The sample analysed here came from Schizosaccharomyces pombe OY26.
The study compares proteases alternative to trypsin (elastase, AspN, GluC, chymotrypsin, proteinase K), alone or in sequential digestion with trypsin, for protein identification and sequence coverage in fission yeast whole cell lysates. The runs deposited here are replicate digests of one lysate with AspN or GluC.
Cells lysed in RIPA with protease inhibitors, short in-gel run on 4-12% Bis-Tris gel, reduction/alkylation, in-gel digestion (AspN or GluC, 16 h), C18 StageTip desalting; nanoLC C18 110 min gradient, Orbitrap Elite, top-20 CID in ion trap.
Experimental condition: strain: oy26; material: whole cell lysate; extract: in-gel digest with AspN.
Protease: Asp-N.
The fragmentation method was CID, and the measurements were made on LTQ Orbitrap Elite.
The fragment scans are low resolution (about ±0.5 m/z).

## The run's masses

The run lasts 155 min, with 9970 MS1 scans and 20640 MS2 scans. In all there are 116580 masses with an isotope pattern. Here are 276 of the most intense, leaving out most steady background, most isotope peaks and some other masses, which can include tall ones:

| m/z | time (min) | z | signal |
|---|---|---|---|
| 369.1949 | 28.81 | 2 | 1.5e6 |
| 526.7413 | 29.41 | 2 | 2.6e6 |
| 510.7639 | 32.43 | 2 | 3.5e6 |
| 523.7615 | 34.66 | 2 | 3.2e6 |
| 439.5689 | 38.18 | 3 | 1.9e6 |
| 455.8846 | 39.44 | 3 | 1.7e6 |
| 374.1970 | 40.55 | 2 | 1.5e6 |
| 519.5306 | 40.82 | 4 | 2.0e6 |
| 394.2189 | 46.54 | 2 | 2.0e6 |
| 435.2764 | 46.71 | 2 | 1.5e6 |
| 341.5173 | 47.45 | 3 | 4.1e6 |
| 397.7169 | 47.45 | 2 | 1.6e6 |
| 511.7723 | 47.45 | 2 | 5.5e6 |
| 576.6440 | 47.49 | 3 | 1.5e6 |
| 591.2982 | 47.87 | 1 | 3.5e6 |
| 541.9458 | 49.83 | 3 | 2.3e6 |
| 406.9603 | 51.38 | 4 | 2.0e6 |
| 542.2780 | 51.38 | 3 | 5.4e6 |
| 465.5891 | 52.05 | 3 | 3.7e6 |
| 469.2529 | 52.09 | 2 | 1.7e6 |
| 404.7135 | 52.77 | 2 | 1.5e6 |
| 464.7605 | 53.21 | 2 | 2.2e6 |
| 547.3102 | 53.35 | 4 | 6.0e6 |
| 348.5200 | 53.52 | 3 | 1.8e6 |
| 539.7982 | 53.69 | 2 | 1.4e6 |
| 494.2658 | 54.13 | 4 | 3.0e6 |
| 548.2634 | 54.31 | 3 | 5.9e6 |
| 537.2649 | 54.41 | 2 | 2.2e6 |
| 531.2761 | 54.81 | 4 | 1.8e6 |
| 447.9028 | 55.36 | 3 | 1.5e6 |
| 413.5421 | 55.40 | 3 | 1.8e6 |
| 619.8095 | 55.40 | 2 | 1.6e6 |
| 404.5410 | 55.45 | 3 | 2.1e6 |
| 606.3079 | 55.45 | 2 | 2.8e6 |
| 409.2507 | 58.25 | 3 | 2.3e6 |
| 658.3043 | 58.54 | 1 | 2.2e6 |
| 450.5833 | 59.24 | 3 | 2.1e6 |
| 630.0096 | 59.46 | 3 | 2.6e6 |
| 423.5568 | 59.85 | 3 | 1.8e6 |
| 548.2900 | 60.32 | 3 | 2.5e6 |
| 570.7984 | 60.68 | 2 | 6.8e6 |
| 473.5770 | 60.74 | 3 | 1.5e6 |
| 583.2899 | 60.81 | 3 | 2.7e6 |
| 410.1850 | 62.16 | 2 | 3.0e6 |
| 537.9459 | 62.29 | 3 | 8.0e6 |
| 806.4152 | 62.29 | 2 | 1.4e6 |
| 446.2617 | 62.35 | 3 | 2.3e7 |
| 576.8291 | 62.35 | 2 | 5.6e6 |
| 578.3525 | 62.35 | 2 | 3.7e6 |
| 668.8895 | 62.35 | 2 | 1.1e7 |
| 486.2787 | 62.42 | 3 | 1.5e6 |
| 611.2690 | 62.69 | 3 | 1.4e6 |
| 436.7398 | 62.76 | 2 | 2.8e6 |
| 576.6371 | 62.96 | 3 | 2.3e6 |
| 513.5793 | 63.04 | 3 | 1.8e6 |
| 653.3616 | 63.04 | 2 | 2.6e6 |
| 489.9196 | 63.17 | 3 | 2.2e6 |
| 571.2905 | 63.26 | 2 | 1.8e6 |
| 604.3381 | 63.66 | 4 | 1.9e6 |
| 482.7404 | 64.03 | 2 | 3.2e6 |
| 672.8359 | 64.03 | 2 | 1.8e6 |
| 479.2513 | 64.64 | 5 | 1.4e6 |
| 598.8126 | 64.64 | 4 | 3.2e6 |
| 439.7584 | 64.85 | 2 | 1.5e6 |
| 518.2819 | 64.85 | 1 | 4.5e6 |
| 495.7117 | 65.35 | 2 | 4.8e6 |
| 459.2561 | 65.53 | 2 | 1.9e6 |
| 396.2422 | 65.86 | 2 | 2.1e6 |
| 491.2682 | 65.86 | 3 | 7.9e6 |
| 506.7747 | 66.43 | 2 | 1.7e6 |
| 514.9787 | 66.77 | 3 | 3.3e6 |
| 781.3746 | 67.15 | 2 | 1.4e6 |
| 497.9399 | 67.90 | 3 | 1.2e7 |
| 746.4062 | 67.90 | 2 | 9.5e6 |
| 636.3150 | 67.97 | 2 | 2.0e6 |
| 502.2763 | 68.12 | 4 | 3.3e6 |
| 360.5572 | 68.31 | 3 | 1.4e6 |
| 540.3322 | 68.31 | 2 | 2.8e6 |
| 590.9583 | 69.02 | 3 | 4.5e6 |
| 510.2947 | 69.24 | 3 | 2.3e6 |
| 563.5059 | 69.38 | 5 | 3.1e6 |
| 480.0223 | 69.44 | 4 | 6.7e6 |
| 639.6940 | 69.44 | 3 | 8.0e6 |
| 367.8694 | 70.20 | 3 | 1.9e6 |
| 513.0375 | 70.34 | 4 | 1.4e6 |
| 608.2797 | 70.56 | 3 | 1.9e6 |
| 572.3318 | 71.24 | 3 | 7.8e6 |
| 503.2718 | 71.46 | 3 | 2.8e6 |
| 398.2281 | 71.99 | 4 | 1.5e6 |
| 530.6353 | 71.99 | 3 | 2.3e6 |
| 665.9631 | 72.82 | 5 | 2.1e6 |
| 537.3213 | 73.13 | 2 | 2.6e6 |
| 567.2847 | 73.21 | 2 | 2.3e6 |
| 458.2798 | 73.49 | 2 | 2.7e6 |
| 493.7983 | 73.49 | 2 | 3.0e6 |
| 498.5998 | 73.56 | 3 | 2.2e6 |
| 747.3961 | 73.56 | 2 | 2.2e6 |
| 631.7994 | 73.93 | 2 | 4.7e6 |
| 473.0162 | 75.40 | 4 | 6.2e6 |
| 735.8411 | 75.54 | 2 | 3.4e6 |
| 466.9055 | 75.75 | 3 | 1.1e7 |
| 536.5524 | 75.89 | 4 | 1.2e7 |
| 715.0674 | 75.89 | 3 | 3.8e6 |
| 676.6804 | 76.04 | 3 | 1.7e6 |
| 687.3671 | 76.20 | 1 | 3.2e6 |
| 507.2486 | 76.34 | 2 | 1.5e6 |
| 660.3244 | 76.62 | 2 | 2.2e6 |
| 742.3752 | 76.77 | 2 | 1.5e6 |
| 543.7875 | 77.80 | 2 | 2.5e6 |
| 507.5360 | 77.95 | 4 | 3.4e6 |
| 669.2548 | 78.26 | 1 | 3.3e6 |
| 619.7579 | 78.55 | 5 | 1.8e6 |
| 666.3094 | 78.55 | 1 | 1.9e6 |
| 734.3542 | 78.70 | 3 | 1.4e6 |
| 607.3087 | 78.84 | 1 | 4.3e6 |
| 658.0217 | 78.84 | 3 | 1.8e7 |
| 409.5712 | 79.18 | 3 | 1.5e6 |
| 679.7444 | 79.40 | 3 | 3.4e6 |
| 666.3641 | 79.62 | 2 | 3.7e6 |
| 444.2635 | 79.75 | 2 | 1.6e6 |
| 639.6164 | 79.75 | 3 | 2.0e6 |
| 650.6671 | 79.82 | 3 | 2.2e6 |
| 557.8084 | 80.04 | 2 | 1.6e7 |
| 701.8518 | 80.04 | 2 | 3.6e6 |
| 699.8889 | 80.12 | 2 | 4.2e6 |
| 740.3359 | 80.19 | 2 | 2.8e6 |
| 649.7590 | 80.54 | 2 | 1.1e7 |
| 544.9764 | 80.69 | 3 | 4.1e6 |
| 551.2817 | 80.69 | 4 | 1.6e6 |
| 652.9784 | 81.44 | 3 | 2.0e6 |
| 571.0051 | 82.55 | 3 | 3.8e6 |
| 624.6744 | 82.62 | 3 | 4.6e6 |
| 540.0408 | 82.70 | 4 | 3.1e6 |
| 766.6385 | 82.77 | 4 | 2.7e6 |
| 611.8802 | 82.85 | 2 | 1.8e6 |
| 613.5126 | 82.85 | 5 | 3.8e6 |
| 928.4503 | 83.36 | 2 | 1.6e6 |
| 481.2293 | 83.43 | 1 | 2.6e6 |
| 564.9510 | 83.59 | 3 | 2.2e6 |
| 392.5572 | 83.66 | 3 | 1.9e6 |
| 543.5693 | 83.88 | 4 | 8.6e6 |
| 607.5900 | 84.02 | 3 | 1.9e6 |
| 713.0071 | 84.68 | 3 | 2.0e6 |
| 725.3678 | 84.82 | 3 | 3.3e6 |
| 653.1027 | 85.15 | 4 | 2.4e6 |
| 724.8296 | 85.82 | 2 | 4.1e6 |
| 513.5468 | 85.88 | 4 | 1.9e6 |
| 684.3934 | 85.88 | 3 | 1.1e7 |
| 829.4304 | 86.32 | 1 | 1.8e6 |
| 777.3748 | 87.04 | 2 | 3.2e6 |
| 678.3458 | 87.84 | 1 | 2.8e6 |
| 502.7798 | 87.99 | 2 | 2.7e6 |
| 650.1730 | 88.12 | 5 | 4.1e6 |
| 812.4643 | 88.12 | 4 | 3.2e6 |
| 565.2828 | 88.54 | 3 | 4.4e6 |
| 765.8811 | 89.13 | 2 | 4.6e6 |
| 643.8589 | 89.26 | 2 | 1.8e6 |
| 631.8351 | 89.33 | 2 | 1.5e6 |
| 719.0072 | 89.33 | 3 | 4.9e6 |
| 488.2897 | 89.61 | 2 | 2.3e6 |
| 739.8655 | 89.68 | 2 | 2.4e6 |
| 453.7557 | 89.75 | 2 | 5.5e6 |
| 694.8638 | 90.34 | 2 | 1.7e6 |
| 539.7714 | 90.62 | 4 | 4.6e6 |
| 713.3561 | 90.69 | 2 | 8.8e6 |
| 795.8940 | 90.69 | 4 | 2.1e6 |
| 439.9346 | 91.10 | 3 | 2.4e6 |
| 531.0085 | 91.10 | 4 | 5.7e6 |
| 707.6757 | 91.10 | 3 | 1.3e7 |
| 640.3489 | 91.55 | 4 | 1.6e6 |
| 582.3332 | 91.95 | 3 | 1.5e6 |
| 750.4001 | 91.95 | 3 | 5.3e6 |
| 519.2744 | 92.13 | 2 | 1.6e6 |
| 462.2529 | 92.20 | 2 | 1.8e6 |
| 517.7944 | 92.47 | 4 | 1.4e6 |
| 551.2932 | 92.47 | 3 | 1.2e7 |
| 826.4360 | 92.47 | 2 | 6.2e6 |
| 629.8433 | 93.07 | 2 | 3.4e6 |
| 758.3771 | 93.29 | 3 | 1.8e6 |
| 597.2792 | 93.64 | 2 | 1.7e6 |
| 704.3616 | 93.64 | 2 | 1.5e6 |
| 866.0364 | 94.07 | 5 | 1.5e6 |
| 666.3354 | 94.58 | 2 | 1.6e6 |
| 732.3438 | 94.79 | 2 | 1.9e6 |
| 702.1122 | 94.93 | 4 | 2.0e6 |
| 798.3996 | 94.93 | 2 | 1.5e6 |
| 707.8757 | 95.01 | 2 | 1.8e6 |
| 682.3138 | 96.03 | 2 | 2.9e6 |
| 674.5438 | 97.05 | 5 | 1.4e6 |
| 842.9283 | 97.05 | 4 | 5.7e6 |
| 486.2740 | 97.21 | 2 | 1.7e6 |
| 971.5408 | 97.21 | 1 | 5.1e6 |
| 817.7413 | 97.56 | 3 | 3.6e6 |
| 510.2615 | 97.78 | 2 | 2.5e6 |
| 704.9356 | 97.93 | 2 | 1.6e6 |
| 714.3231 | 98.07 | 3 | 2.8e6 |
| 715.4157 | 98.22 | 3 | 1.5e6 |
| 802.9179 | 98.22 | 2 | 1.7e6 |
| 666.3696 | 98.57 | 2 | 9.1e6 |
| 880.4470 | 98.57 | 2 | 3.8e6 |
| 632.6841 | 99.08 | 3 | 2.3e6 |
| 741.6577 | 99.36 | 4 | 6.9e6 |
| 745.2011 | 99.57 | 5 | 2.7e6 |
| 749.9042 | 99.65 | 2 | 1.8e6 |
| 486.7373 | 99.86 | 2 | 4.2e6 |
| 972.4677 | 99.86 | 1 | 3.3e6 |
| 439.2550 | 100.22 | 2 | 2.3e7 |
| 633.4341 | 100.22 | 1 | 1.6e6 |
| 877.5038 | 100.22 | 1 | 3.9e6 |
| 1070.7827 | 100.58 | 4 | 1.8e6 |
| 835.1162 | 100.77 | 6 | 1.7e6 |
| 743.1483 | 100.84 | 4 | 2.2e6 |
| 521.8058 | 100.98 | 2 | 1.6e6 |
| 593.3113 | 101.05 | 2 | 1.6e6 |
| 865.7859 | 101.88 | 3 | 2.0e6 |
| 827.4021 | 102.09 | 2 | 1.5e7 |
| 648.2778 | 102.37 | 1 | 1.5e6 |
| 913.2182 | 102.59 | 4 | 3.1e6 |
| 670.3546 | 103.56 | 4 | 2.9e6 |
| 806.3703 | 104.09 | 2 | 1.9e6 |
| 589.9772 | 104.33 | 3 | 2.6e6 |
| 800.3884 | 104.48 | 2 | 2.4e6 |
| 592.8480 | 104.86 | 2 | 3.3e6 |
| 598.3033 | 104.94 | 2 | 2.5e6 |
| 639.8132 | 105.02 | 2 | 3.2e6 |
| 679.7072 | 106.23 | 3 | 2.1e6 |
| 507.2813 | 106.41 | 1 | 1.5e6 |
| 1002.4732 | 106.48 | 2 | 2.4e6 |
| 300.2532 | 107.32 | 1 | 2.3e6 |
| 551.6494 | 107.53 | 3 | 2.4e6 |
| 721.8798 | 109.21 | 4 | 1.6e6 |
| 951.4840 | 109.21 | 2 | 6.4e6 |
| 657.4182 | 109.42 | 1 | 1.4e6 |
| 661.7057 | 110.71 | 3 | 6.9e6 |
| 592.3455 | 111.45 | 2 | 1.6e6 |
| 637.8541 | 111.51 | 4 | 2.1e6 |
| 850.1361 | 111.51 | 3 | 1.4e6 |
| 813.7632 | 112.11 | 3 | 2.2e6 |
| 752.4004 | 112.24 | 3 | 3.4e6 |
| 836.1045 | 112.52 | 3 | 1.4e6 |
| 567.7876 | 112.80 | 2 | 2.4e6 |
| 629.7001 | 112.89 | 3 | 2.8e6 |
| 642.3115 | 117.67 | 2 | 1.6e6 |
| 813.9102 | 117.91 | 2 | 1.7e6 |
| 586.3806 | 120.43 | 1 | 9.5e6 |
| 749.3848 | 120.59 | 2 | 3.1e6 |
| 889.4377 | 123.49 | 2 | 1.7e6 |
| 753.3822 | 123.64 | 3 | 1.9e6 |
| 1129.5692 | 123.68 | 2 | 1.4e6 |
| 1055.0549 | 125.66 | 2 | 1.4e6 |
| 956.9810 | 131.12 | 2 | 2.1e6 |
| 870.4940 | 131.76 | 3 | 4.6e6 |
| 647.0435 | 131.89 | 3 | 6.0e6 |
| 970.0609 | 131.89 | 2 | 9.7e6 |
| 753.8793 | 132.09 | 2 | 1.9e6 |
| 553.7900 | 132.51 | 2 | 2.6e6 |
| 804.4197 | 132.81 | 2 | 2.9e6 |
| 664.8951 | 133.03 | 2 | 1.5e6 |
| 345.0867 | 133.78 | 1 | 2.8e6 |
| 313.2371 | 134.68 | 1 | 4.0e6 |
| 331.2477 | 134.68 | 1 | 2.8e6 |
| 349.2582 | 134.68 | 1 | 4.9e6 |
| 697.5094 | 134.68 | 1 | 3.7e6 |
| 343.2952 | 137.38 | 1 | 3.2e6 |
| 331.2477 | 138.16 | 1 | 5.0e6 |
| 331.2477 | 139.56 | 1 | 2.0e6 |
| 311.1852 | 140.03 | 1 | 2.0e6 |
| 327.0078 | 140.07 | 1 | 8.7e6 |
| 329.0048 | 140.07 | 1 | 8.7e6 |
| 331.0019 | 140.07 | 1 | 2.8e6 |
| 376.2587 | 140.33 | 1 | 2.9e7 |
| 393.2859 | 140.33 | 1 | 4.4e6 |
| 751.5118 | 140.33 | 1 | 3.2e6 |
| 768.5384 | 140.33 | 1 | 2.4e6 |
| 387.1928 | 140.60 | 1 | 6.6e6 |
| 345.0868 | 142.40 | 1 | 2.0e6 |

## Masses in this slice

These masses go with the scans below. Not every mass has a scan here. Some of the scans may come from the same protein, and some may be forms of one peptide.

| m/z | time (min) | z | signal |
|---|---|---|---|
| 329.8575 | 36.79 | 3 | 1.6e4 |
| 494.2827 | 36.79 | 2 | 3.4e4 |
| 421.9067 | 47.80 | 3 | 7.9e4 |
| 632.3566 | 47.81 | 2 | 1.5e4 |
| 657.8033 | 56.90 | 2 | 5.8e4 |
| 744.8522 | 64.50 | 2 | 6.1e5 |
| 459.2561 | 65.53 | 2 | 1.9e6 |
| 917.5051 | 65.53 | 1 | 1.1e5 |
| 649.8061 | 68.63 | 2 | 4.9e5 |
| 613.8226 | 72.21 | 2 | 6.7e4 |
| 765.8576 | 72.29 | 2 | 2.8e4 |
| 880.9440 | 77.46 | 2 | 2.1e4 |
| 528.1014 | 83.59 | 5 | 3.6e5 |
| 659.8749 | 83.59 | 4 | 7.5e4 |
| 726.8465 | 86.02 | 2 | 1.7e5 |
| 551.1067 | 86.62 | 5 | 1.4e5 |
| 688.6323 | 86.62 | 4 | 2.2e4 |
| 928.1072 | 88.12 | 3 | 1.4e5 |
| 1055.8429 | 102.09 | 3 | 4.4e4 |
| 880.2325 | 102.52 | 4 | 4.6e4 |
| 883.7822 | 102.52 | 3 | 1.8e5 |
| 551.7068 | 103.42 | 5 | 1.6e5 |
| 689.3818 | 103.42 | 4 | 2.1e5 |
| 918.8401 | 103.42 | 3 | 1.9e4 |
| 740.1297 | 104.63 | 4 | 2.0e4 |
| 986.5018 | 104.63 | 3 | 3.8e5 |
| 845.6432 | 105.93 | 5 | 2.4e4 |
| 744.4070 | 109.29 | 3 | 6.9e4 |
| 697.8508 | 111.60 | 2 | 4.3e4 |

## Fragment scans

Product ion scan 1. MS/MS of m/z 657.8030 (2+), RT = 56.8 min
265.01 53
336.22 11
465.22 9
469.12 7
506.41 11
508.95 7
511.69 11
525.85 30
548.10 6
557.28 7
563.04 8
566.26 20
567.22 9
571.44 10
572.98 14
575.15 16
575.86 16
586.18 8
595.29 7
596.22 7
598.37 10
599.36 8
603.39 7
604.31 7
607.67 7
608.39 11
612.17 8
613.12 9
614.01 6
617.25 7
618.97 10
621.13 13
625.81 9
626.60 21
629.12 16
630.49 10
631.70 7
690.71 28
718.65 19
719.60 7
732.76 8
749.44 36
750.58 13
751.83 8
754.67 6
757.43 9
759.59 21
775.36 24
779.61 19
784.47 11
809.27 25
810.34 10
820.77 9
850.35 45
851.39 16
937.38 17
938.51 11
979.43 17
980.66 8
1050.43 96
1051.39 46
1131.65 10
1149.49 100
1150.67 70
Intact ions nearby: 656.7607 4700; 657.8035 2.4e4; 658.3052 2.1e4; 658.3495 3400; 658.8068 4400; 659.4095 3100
Peak assignments:
m/z 265.01: y2
m/z 749.44: y6
m/z 850.35: y7
m/z 979.43: y8
m/z 465.22: b4
m/z 809.27: b7
m/z 937.38: b8
m/z 469.12: b8^2
m/z 1050.43: b9
m/z 525.85: b9^2
m/z 1149.49: b10
m/z 548.10: b5-18
m/z 566.26: b5 or b10-18^2
m/z 750.58: y6 M+1
m/z 810.34: b7 M+1
m/z 851.39: y7 M+1
m/z 938.51: b8 M+1
m/z 1051.39: b9 M+1
m/z 1150.67: b10 M+1
Best match: DGYETSRQIVM[+15.9949]
P(correct): 99%

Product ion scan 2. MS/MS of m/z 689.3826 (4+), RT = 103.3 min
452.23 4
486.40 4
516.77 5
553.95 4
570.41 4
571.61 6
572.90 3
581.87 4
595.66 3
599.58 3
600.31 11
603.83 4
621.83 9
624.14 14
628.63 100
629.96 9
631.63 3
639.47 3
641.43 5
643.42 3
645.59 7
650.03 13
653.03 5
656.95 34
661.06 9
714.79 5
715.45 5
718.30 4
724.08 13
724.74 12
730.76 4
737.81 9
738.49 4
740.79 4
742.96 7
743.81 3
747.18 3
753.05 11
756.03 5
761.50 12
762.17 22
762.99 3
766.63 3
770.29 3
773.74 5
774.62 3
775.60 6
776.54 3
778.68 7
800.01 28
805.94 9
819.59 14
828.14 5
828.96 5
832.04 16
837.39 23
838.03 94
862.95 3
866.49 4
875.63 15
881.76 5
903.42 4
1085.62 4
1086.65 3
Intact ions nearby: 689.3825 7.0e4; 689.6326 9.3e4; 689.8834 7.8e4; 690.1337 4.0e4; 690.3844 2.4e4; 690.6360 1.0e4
Peak assignments:
m/z 600.31: y10^2
m/z 805.94: y14^2
m/z 661.06: y17^3
m/z 903.42: b8
m/z 629.96: b11^2
Best match: DALHEHAEKLNLIATYGRHLLNLI
P(correct): 99%

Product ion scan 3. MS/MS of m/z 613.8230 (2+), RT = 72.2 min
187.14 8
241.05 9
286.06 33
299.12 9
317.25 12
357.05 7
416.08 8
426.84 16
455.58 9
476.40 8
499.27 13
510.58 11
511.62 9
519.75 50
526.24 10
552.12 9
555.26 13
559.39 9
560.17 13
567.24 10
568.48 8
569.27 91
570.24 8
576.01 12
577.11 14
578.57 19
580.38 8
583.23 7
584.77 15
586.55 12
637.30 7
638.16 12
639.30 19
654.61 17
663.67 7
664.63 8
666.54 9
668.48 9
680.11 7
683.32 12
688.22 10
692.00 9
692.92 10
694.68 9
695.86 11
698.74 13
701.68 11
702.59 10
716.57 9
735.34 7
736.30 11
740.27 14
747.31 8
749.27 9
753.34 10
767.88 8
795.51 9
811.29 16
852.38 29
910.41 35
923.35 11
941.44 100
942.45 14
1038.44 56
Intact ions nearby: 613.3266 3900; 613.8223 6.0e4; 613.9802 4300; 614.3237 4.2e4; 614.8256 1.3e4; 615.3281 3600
Peak assignments:
m/z 317.25: y3
m/z 416.08: y4
m/z 941.44: y9
m/z 187.14: b2
m/z 286.06: b3
m/z 639.30: b6
m/z 740.27: b7
m/z 811.29: b8
m/z 910.41: b9
m/z 1038.44: b10
m/z 299.12: y3-18
m/z 942.45: y9 M+1
Best match: DAVPQQTAVQVA
P(correct): 99%

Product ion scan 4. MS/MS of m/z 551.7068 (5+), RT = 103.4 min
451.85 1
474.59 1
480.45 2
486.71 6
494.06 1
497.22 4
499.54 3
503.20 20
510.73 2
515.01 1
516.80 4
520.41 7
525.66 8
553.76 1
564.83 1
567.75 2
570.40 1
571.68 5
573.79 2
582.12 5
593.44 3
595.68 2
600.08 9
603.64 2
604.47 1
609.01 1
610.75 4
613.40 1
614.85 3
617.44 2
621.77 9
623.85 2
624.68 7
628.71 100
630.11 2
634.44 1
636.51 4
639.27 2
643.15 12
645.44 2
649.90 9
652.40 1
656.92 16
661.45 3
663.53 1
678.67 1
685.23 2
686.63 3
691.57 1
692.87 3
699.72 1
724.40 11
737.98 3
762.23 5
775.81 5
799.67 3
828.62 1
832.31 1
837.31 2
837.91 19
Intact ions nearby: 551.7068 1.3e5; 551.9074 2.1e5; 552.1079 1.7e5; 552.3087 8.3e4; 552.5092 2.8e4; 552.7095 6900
Peak assignments:
m/z 724.40: b19^3 or y19-18^3
Best match: DALHEHAEKLNLIATYGRHLLNLI
P(correct): 90%

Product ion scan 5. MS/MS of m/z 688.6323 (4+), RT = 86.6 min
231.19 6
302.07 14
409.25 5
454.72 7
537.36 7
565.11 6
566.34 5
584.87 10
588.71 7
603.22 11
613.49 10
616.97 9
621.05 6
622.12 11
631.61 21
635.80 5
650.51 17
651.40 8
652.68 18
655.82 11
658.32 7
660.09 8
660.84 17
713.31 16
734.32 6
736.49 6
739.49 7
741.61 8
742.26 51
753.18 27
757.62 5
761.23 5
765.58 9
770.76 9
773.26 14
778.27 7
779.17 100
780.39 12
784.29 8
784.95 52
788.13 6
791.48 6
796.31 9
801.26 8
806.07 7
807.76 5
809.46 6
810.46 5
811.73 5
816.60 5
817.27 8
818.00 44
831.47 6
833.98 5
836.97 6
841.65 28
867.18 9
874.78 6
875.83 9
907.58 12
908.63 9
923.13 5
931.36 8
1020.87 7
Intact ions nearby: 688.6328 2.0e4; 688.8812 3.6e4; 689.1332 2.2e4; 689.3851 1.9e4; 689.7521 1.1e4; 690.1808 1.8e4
Peak assignments:
m/z 409.25: y3
m/z 537.36: y4
m/z 650.51: y5
m/z 779.17: y6
m/z 907.58: y7
m/z 603.22: y10^2
m/z 816.60: y14^2
m/z 867.18: y15^2
m/z 931.36: y16^2
m/z 742.26: y19^3
m/z 784.95: y20^3
m/z 231.19: b2
m/z 302.07: b3
m/z 923.13: b17^2
m/z 765.58: b14-18^2
m/z 652.68: y11^2 or b18-18^3
m/z 651.40: y5 M+1
m/z 908.63: y7 M+1
Best match: DDAVQSFQKTKEAVALLKEIKAYR
P(correct): 99%

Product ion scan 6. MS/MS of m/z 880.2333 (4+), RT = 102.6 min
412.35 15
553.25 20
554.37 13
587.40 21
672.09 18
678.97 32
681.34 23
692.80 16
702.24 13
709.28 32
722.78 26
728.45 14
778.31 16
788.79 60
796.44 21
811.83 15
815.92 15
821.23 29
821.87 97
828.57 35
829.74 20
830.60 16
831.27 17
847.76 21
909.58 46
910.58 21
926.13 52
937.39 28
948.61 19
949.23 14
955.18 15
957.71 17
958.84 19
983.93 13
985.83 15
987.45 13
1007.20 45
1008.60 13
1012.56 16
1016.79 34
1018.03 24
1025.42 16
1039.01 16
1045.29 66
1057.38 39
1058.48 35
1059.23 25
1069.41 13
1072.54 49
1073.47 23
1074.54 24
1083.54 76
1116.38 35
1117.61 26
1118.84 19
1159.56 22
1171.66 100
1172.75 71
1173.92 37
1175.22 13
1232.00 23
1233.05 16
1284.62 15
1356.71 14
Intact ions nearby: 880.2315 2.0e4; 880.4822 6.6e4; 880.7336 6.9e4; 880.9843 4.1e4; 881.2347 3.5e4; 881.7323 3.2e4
Peak assignments:
m/z 553.25: y5
m/z 681.34: y6
m/z 828.57: y7
m/z 1074.54: y9
m/z 1171.66: y10
m/z 1284.62: y11
m/z 1116.38: y21^2
m/z 412.35: b4
m/z 709.28: b7
m/z 796.44: b8
m/z 1072.54: b10
m/z 1159.56: b11
m/z 1025.42: b20^2
m/z 1045.29: b30^3
m/z 778.31: b8-18
m/z 909.58: b9 or y8-18
m/z 937.39: y17^2 or y26^3
m/z 829.74: y7 M+1
m/z 1073.47: b10 M+1
m/z 1172.75: y10 M+1
Best match: [+42.0106]-AAARPTVSIYSKDGSVSSETIALPFVFKAPIRP
P(correct): 99%

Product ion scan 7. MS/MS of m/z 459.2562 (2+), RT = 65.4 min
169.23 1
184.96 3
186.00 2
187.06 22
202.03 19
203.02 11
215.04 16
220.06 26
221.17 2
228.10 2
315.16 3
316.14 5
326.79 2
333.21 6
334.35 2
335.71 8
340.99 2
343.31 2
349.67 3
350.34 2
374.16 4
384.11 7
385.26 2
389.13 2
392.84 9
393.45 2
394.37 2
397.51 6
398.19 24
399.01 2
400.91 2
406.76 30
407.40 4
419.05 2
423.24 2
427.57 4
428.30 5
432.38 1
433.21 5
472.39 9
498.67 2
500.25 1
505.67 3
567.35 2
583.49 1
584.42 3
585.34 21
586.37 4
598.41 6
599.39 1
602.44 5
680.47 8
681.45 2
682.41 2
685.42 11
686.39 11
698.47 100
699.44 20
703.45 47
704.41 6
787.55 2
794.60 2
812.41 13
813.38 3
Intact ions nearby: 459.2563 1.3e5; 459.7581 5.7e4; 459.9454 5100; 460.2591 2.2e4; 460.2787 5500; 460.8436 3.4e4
Peak assignments:
m/z 220.06: y2
m/z 333.21: y3
m/z 602.44: y5
m/z 703.45: y6
m/z 215.04: b2
m/z 472.39: b4
m/z 585.34: b5
m/z 698.47: b6
m/z 812.41: b7
m/z 406.76: b7^2
m/z 202.03: y2-18
m/z 315.16: y3-18
m/z 428.30: y4-18
m/z 584.42: y5-18
m/z 685.42: y6-18
m/z 392.84: y7-18^2
m/z 680.47: b6-18
m/z 187.06: a2
m/z 586.37: b5 M+1
m/z 699.44: b6 M+1
m/z 704.41: y6 M+1
m/z 813.38: b7 M+1
Best match: DVTRLINS
P(correct): 99%

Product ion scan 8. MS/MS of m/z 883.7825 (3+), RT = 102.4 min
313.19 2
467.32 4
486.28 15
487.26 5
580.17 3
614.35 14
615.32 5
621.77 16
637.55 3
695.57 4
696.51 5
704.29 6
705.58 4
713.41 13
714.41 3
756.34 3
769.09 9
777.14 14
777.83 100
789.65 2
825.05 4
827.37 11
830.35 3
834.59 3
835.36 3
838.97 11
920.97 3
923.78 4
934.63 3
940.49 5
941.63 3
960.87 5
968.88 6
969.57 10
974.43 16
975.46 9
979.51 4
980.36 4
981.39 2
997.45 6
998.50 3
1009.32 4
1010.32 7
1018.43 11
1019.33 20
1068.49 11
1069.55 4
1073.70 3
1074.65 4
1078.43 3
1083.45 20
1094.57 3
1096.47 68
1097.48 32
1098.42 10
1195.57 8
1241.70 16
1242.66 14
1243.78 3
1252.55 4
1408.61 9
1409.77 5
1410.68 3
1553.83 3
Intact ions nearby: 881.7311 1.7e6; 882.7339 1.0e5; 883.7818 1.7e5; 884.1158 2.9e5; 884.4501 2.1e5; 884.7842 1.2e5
Peak assignments:
m/z 486.28: y4
m/z 614.35: y5
m/z 713.41: y6
m/z 974.43: y8
m/z 1241.70: y11
m/z 621.77: y11^2
m/z 1553.83: y14
m/z 777.83: y14^2
m/z 827.37: y15^2
m/z 997.45: b9
m/z 1096.47: b10
m/z 1408.61: b13
m/z 968.88: b18^2
m/z 1018.43: b19^2
m/z 979.51: b9-18
m/z 1078.43: b10-18
m/z 1068.49: a10
m/z 487.26: y4 M+1
m/z 615.32: y5 M+1
m/z 714.41: y6 M+1
m/z 975.46: y8 M+1
m/z 998.50: b9 M+1
m/z 1097.48: b10 M+1
m/z 1242.66: y11 M+1
m/z 1409.77: b13 M+1
Best match: DAEHALSSWVPSQPAVNFVKPQIE
P(correct): 90%

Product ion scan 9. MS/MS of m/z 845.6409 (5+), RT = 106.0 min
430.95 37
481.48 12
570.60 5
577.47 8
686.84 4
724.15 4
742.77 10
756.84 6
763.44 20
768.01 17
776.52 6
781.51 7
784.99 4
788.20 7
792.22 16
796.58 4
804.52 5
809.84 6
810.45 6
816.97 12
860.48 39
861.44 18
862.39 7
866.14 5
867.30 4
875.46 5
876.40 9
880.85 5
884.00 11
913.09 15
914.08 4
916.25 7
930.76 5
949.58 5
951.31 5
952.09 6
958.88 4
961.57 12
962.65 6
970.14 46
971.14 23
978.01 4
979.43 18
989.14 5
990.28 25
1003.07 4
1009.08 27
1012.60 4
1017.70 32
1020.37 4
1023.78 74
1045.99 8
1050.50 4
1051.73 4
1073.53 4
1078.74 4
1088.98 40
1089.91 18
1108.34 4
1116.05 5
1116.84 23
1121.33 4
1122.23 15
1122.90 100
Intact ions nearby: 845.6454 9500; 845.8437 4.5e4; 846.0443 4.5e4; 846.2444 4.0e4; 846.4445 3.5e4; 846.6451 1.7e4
Peak assignments:
m/z 577.47: y5
m/z 763.44: y7
m/z 860.48: y8
m/z 430.95: y8^2
m/z 961.57: y9
m/z 481.48: y9^2
m/z 913.09: b24^3
m/z 1088.98: b29^3
m/z 861.44: y8 M+1
m/z 962.65: y9 M+1
Best match: DALHEHAEKLNLIATYGRHLLNLIDDTPVTPGEARPAY
P(correct): 90%

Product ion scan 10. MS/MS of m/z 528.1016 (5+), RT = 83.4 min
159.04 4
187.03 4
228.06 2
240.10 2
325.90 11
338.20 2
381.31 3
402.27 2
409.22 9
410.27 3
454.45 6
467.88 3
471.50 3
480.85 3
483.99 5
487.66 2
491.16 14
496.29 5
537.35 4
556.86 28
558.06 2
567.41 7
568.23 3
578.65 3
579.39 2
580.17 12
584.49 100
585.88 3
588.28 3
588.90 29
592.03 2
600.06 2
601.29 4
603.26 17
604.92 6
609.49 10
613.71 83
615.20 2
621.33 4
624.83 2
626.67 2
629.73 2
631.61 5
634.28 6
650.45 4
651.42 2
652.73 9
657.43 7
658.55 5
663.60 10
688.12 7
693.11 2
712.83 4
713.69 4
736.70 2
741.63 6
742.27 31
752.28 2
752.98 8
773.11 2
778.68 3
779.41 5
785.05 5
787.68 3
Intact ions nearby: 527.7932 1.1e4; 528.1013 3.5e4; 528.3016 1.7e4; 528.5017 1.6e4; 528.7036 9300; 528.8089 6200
Compared with scan 5, this peptide measures about 115.03 Da lighter. Recurring here: that scan's y3, y4, y5, y6 and y10^2. Moved by the same mass: scan 5's b3 to 187.03 (b2 here).
Peak assignments:
m/z 338.20: y2
m/z 409.22: y3
m/z 537.35: y4
m/z 650.45: y5
m/z 325.90: y5^2
m/z 779.41: y6
m/z 603.26: y10^2
m/z 652.73: y11^2
m/z 688.12: y12^2
m/z 187.03: b2
m/z 159.04: a2
m/z 410.27: y3 M+1
m/z 651.42: y5 M+1
Best match: DAVQSFQKTKEAVALLKEIKAYR
P(correct): 99%

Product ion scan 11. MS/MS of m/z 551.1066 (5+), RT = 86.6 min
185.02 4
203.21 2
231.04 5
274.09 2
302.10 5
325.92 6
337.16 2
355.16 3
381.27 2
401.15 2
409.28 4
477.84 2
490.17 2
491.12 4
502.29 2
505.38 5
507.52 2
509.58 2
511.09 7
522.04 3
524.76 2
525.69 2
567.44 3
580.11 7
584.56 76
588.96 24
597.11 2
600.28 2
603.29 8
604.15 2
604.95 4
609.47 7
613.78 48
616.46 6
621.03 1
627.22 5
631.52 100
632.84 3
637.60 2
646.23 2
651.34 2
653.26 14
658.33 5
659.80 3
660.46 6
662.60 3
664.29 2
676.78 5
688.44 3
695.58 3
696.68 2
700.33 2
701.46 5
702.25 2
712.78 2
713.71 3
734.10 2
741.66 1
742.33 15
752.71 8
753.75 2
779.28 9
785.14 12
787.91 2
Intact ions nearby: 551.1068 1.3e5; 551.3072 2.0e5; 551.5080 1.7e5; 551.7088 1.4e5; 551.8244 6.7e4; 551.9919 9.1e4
Same neutral mass as scan 5, at another charge and at about the same time. The peaks in common include that scan's b2, b3, y3 and y6.
Peak assignments:
m/z 409.28: y3
m/z 779.28: y6
m/z 752.71: y13^2
m/z 231.04: b2
m/z 302.10: b3
Best match: DDAVQSFQKTKEAVALLKEIKAYR
P(correct): 90%

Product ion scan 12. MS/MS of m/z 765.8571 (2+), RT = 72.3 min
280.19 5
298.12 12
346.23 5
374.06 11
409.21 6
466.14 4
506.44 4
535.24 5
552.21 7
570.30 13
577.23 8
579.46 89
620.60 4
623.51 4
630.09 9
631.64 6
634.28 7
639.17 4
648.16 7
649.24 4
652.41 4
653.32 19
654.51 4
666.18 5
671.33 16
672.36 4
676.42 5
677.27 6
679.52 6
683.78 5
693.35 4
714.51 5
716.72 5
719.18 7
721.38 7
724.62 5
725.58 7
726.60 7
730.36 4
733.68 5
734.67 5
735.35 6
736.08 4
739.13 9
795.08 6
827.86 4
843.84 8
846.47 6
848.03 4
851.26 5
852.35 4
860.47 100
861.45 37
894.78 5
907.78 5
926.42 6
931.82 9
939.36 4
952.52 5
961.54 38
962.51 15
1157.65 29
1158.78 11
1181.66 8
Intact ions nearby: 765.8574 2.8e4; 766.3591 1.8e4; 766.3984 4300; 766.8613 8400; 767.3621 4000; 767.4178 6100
Against scan 9, this peptide measures about 2693.47 Da lighter. The peaks in common include that scan's y5, y8 and y9.
Peak assignments:
m/z 506.44: y4
m/z 577.23: y5
m/z 860.47: y8
m/z 961.54: y9
m/z 1157.65: y11
m/z 579.46: y11^2
m/z 630.09: y12^2
m/z 374.06: b3
m/z 570.30: b5
m/z 671.33: b6
m/z 1181.66: b11
m/z 552.21: b5-18
m/z 653.32: b6-18
m/z 346.23: a3
m/z 926.42: a9
m/z 654.51: b6-18 M+1
m/z 672.36: b6 M+1
m/z 861.45: y8 M+1
m/z 962.51: y9 M+1
m/z 1158.78: y11 M+1
Best match: [+42.0106]-DDTPVTPGEARPAY
P(correct): 55%
Not ruled out: something unlisted (45%)

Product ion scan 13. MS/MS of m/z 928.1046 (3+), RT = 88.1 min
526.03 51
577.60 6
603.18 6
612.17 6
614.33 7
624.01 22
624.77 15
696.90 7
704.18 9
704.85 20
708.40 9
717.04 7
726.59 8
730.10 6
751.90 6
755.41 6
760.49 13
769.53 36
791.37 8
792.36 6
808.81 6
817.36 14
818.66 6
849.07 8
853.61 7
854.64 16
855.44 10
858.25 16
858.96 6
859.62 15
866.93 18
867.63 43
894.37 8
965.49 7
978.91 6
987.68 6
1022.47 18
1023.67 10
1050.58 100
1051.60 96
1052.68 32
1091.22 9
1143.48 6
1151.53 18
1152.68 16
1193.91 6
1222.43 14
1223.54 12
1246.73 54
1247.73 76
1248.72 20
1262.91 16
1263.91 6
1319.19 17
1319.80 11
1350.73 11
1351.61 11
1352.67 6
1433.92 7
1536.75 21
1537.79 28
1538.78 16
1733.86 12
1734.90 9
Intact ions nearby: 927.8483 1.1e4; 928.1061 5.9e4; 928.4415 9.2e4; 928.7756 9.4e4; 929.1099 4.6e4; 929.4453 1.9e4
Peak assignments:
m/z 854.64: y7
m/z 1050.58: y9
m/z 526.03: y9^2
m/z 1246.73: y11
m/z 624.01: y11^2
m/z 717.04: y13^2
m/z 1022.47: b8
m/z 1151.53: b9
m/z 1222.43: b10
m/z 1350.73: b11
m/z 704.18: b12^2
m/z 1536.75: b13
m/z 817.36: b14^2
m/z 866.93: b15^2
m/z 1152.68: b9 M+1
m/z 1223.54: b10 M+1
m/z 1351.61: b11 M+1
Best match: DARSWNEYEAQGEPVPVEQVTHLQ
P(correct): 99%

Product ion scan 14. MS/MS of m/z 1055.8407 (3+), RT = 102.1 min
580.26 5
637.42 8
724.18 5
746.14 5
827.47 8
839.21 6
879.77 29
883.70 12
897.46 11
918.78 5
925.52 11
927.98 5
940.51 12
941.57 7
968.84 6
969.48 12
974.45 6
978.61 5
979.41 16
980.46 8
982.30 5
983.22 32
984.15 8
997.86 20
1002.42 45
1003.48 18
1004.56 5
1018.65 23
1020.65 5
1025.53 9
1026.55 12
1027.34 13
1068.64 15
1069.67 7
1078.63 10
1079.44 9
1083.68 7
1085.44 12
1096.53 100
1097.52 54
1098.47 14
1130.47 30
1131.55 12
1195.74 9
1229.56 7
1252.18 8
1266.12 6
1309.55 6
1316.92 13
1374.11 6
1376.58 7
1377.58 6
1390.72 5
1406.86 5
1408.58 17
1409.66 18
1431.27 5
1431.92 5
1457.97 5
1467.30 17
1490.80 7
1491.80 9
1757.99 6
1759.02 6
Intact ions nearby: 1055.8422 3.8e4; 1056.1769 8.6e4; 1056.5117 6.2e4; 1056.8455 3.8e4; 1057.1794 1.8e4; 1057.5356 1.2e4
Against scan 8, this peptide measures about 516.17 Da heavier. Shared peaks include scan 8's b10, b13 and b19^2. Shifted by that mass: that scan's y4 to 1002.42 (y9 here), y5 to 1130.47 (y10 here), y6 to 1229.56 (y11 here), y8 to 1490.80 (y13 here), y11 to 1757.99 (y16 here).
Peak assignments:
m/z 1002.42: y9
m/z 1130.47: y10
m/z 1229.56: y11
m/z 1376.58: y12
m/z 1490.80: y13
m/z 1757.99: y16
m/z 879.77: y16^2
m/z 1085.44: y20^2
m/z 637.42: b6
m/z 724.18: b7
m/z 1096.53: b10
m/z 1408.58: b13
m/z 1018.65: b19^2
m/z 1431.27: b26^2
m/z 1026.55: y19-18^2
m/z 979.41: b9-18
m/z 1390.72: b13-18
m/z 980.46: b9-18 M+1
m/z 1003.48: y9 M+1
m/z 1097.52: b10 M+1
m/z 1131.55: y10 M+1
m/z 1377.58: y12 M+1
m/z 1409.66: b13 M+1
m/z 1759.02: y16 M+1
Best match: DAEHALSSWVPSQPAVNFVKPQIEDDAQS
P(correct): 90%

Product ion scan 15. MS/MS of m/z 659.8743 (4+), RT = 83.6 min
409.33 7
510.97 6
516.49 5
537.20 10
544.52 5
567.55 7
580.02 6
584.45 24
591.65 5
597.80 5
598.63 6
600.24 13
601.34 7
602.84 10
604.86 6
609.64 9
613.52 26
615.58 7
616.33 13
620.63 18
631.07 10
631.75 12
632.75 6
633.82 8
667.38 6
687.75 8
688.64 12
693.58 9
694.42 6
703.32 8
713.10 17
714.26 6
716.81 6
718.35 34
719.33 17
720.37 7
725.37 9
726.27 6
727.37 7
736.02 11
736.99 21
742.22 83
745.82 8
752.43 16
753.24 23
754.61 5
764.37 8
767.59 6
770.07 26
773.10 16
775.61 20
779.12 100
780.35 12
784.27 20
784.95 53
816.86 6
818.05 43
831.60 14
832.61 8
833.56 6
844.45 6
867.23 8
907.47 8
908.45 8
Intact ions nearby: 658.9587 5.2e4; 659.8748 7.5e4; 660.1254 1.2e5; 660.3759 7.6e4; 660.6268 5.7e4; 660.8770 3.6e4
Against scan 5, the neutral mass is about 115.03 Da lighter. The peaks in common include scan 5's y3, y4, y7, y15^2 and y19^3.
Peak assignments:
m/z 409.33: y3
m/z 537.20: y4
m/z 907.47: y7
m/z 867.23: y15^2
m/z 713.10: y18^3
m/z 742.22: y19^3
m/z 631.75: b11^2
m/z 667.38: b12^2
m/z 752.43: b14^2 or y13^2
Best match: DAVQSFQKTKEAVALLKEIKAYR
P(correct): 99%

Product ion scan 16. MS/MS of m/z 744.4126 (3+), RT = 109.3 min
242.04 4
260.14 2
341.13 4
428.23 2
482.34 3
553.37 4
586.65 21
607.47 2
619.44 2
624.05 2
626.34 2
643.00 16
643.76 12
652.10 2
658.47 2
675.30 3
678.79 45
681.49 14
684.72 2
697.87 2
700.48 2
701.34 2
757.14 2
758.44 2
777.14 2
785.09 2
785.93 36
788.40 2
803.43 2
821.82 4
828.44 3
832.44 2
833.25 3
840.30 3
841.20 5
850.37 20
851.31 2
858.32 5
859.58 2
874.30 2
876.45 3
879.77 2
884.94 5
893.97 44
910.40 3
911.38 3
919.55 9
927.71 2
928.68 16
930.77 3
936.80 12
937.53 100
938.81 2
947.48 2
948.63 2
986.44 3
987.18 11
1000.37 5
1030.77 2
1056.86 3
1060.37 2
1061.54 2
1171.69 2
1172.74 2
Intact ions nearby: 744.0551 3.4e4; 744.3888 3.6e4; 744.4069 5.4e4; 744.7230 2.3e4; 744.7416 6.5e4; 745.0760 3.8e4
Compared with scan 6, the neutral mass is about 1286.69 Da lighter. Recurring here: scan 6's y5, y6, y7 and y10.
Peak assignments:
m/z 482.34: y4
m/z 553.37: y5
m/z 681.49: y6
m/z 828.44: y7
m/z 927.71: y8
m/z 1171.69: y10
m/z 586.65: y10^2
m/z 643.00: y11^2
m/z 678.79: y12^2
m/z 785.93: y14^2
m/z 850.37: y15^2
m/z 893.97: y16^2
m/z 936.80: y17^2
m/z 876.45: b9
m/z 947.48: b10
m/z 840.30: b16^2
m/z 841.20: y15-18^2
m/z 858.32: b9-18
m/z 948.63: b10 M+1
m/z 1172.74: y10 M+1
Best match: DGSVSSETIALPFVFKAPIRP
P(correct): 65%
Not ruled out: DGSVSSETLALPFVFKAPIRP (25%)
Mass alone cannot separate the I and L versions.

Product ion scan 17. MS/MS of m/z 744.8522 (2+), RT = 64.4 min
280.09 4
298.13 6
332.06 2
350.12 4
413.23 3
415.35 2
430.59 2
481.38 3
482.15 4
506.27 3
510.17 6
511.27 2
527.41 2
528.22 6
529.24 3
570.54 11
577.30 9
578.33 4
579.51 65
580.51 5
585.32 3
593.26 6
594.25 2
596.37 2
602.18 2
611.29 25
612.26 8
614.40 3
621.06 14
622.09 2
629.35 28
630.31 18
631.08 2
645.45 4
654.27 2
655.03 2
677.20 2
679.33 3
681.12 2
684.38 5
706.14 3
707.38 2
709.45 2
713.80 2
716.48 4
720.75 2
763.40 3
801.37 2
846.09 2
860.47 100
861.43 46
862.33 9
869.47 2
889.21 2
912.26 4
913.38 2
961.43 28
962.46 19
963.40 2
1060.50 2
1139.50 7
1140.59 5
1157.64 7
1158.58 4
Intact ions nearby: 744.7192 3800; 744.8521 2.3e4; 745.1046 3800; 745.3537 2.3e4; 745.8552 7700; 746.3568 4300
Compared with scan 9, the neutral mass is about 2735.48 Da lighter. Recurring here: that scan's y5, y7, y8, y9 and y9^2.
Peak assignments:
m/z 350.12: y3
m/z 506.27: y4
m/z 577.30: y5
m/z 763.40: y7
m/z 860.47: y8
m/z 961.43: y9
m/z 481.38: y9^2
m/z 1060.50: y10
m/z 1157.64: y11
m/z 579.51: y11^2
m/z 528.22: b5
m/z 629.35: b6
m/z 912.26: b9
m/z 1139.50: b11
m/z 621.06: y12-18^2
m/z 510.17: b5-18
m/z 611.29: b6-18
m/z 570.54: y11-18^2 or b11^2
m/z 511.27: b5-18 M+1
m/z 578.33: y5 M+1
m/z 861.43: y8 M+1
m/z 913.38: b9 M+1
m/z 962.46: y9 M+1
m/z 1158.58: y11 M+1
Best match: DDTPVTPGEARPAY
P(correct): 99%

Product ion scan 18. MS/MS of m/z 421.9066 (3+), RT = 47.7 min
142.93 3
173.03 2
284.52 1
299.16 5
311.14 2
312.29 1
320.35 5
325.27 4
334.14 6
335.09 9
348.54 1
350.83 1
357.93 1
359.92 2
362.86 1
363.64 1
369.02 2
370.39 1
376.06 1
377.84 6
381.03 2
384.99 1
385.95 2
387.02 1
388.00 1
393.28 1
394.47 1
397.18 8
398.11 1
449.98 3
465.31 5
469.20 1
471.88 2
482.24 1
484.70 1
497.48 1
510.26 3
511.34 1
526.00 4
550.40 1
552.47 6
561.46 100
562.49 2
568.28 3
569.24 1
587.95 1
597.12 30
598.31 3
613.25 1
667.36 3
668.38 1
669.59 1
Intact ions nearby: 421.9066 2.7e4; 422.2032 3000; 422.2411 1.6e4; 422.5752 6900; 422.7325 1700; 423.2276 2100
Peak assignments:
m/z 397.18: y3
m/z 510.26: y4
m/z 299.16: y5^2
m/z 526.00: y9^2
m/z 561.46: y10^2
m/z 142.93: b2
m/z 568.28: b6
m/z 667.36: b7
m/z 334.14: b7^2
m/z 377.84: b8^2
m/z 325.27: b7-18^2
m/z 597.12: y11^2 or y5
m/z 398.11: y3 M+1
m/z 511.34: y4 M+1
m/z 569.24: b6 M+1
m/z 668.38: b7 M+1
Best match: AAARPTVSIYSK
P(correct): 99%

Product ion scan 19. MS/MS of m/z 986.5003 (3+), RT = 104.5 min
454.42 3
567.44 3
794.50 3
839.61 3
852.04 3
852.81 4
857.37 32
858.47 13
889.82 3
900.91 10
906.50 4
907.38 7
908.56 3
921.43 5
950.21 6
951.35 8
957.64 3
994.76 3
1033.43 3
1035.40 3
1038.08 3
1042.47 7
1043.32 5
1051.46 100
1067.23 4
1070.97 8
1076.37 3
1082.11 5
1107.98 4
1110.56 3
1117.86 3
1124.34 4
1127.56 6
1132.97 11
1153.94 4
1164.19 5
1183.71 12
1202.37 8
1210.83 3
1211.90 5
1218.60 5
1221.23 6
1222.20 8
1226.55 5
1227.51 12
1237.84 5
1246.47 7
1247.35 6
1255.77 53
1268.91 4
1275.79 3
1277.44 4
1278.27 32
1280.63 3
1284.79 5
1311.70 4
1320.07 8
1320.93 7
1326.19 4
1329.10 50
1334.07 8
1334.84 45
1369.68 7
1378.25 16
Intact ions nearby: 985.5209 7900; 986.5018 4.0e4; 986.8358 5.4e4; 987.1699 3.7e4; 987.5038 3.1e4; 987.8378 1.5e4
Peak assignments:
m/z 857.37: y8
m/z 1280.63: y11
m/z 1082.11: y19^2
m/z 1132.97: y20^2
m/z 1329.10: y24^2
m/z 1051.46: b19^2
m/z 1164.19: b21^2
m/z 1221.23: b22^2
m/z 1320.07: y24-18^2 or y24-17^2
m/z 858.47: y8 M+1
Best match: DSVFGSTTEAAQLKKNYFLPENIISNA
P(correct): 99%

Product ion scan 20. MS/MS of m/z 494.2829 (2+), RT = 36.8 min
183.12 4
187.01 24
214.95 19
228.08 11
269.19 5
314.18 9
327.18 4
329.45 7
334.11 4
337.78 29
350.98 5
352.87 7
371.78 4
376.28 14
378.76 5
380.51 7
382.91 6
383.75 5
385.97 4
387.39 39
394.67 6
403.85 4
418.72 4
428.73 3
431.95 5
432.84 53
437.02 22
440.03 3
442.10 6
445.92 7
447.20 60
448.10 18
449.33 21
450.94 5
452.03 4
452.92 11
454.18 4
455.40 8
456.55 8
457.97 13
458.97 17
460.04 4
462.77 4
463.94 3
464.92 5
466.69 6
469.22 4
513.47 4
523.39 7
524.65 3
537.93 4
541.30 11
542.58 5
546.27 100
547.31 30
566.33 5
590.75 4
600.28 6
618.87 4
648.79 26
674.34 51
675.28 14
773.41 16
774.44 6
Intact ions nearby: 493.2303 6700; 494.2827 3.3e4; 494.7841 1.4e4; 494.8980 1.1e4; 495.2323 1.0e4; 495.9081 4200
Peak assignments:
m/z 376.28: y3
m/z 447.20: y4
m/z 546.27: y5
m/z 674.34: y6
m/z 337.78: y6^2
m/z 773.41: y7
m/z 387.39: y7^2
m/z 437.02: y8^2
m/z 214.95: b2
m/z 314.18: b3
m/z 541.30: b5
m/z 523.39: b5-18
m/z 187.01: a2
m/z 448.10: y4 M+1
m/z 547.31: y5 M+1
m/z 675.28: y6 M+1
m/z 774.44: y7 M+1
Best match: DVVKVANSR
P(correct): 99%

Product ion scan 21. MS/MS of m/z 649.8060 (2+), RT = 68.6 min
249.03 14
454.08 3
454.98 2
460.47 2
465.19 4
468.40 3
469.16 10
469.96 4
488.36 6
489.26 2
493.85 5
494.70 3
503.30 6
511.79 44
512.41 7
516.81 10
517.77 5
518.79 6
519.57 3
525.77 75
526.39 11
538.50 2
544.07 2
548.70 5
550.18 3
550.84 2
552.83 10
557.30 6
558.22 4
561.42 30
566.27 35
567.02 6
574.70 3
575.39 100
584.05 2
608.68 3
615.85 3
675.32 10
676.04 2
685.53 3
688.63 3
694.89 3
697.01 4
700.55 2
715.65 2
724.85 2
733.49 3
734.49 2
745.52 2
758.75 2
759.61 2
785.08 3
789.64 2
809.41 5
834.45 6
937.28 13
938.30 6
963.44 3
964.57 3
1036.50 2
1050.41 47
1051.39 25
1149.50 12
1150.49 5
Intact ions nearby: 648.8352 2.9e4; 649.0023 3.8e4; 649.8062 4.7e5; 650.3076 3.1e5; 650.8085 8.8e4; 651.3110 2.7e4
Compared with scan 1, the neutral mass is about 15.99 Da lighter. Shared peaks include that scan's b4, b7, b8, b8^2, b9, b9^2 and b10. Moved by the same mass: scan 1's y2 to 249.03, y6 to 733.49, y7 to 834.45, y8 to 963.44.
Peak assignments:
m/z 249.03: y2
m/z 733.49: y6
m/z 834.45: y7
m/z 963.44: y8
m/z 465.19: b4
m/z 566.27: b5
m/z 809.41: b7
m/z 937.28: b8
m/z 469.16: b8^2
m/z 1050.41: b9
m/z 525.77: b9^2
m/z 1149.50: b10
m/z 575.39: b10^2
m/z 516.81: b9-18^2
m/z 938.30: b8 M+1
m/z 1051.39: b9 M+1
m/z 1150.49: b10 M+1
Best match: DGYETSRQIVM
P(correct): 99%

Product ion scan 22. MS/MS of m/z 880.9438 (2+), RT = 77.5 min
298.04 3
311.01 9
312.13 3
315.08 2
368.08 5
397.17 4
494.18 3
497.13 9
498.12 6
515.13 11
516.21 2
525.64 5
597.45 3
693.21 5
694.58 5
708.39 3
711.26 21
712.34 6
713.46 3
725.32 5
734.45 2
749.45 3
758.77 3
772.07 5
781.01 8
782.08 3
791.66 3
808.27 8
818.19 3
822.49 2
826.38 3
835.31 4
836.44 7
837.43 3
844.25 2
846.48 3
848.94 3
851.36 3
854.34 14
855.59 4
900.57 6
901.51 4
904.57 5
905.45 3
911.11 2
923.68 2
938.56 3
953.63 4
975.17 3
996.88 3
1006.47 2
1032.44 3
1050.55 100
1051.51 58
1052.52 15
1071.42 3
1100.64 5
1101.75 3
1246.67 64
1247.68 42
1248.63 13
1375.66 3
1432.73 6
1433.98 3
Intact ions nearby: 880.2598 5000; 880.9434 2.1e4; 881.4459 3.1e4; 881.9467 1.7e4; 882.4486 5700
Compared with scan 13, the neutral mass is about 1021.42 Da lighter. The peaks in common include that scan's y7, y9 and y11. Moved by the same mass: scan 13's b13 to 515.13 (b5 here).
Peak assignments:
m/z 397.17: y3
m/z 725.32: y6
m/z 854.34: y7
m/z 1050.55: y9
m/z 1246.67: y11
m/z 1375.66: y12
m/z 1432.73: y13
m/z 781.01: y14^2
m/z 515.13: b5
m/z 711.26: b7
m/z 808.27: b8
m/z 836.44: y7-18
m/z 1032.44: y9-18
m/z 311.01: b3-18
m/z 368.08: b4-18
m/z 497.13: b5-18
m/z 693.21: b7-18
m/z 516.21: b5 M+1
m/z 712.34: b7 M+1
m/z 1051.51: y9 M+1
m/z 1247.68: y11 M+1
Best match: EAQGEPVPVEQVTHLQ
P(correct): 99%

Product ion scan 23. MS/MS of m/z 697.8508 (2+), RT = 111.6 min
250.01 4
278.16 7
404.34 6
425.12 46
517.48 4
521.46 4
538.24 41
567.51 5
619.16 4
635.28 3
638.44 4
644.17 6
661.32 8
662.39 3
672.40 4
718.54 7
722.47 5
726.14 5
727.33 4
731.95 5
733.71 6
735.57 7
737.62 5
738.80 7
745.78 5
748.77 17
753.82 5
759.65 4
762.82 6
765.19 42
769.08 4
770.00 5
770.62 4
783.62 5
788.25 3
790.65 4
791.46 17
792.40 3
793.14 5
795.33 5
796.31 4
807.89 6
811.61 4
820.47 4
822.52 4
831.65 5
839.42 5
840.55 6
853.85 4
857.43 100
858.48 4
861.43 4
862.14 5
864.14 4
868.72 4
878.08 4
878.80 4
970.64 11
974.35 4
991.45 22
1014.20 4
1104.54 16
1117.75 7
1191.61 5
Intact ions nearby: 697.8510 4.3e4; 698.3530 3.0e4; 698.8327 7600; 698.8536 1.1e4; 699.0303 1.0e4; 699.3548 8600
Peak assignments:
m/z 404.34: y4
m/z 517.48: y5
m/z 857.43: y8
m/z 970.64: y9
m/z 278.16: b2
m/z 425.12: b3
m/z 538.24: b4
m/z 635.28: b5
m/z 991.45: b8
m/z 1104.54: b9
m/z 1191.61: b10
m/z 839.42: y8-18
m/z 861.43: b7-17
m/z 858.48: y8 M+1
Best match: NYFLPENIISNA
P(correct): 99%

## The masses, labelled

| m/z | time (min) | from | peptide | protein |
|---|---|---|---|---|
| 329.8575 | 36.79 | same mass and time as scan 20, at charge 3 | DVVKVANSR | rpl402 |
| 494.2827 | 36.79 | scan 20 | DVVKVANSR | rpl402 |
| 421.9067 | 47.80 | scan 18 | AAARPTVSIYSK | rpl402 |
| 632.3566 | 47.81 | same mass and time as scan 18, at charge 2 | AAARPTVSIYSK | rpl402 |
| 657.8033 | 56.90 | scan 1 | DGYETSRQIVM[+15.9949] | pil1 |
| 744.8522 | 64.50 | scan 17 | DDTPVTPGEARPAY | pil1 |
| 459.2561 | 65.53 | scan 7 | DVTRLINS | rpl402 (or a close relative) |
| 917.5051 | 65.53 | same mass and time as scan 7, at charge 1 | DVTRLINS | rpl402 (or a close relative) |
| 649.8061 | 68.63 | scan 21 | DGYETSRQIVM | pil1 |
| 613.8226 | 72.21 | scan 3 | DAVPQQTAVQVA | pil1 |
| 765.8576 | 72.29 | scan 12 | [+42.0106]-DDTPVTPGEARPAY (uncertain) | pil1, if the peptide is right |
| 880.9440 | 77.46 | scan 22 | EAQGEPVPVEQVTHLQ | pil1 |
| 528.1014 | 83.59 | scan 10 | DAVQSFQKTKEAVALLKEIKAYR | rpl402 (or a close relative) |
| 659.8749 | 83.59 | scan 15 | DAVQSFQKTKEAVALLKEIKAYR | rpl402 (or a close relative) |
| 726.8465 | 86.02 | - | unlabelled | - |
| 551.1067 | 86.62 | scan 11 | DDAVQSFQKTKEAVALLKEIKAYR | rpl402 (or a close relative) |
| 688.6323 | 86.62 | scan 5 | DDAVQSFQKTKEAVALLKEIKAYR | rpl402 (or a close relative) |
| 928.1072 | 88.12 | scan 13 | DARSWNEYEAQGEPVPVEQVTHLQ | pil1 |
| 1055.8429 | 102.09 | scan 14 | DAEHALSSWVPSQPAVNFVKPQIEDDAQS | pil1 |
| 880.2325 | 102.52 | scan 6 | [+42.0106]-AAARPTVSIYSKDGSVSSETIALPFVFKAPIRP | rpl402 |
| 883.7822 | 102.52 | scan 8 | DAEHALSSWVPSQPAVNFVKPQIE | pil1 |
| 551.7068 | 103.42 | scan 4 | DALHEHAEKLNLIATYGRHLLNLI | pil1 |
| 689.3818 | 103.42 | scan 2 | DALHEHAEKLNLIATYGRHLLNLI | pil1 |
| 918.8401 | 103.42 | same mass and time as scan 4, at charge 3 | DALHEHAEKLNLIATYGRHLLNLI | pil1 |
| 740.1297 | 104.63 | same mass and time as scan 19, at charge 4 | DSVFGSTTEAAQLKKNYFLPENIISNA | rpl402 |
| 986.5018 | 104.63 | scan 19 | DSVFGSTTEAAQLKKNYFLPENIISNA | rpl402 |
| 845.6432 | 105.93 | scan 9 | DALHEHAEKLNLIATYGRHLLNLIDDTPVTPGEARPAY | pil1 |
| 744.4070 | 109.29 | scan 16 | DGSVSSETIALPFVFKAPIRP (I or L uncertain) | rpl402 (or a close relative) |
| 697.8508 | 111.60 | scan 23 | NYFLPENIISNA | rpl402 (or a close relative) |

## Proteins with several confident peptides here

- Scans 1, 2, 3, 4, 8, 9, 13, 14, 17, 21 and 22: 9 peptides of Probable sphingolipid long chain base-responsive protein pil1 (pil1, O74960). These scans cover residues 204-305 and 340-351 of its 351 residues. Scan 12 may belong here too.
- Scans 5, 6, 7, 10, 11, 15, 16, 18, 19, 20 and 23: 9 peptides of Large ribosomal subunit protein uL4A (rpl402, P35679). These scans cover residues 2-34, 155-187 and 261-295 of its 363 residues. 5 of the peptides could also come from a close relative.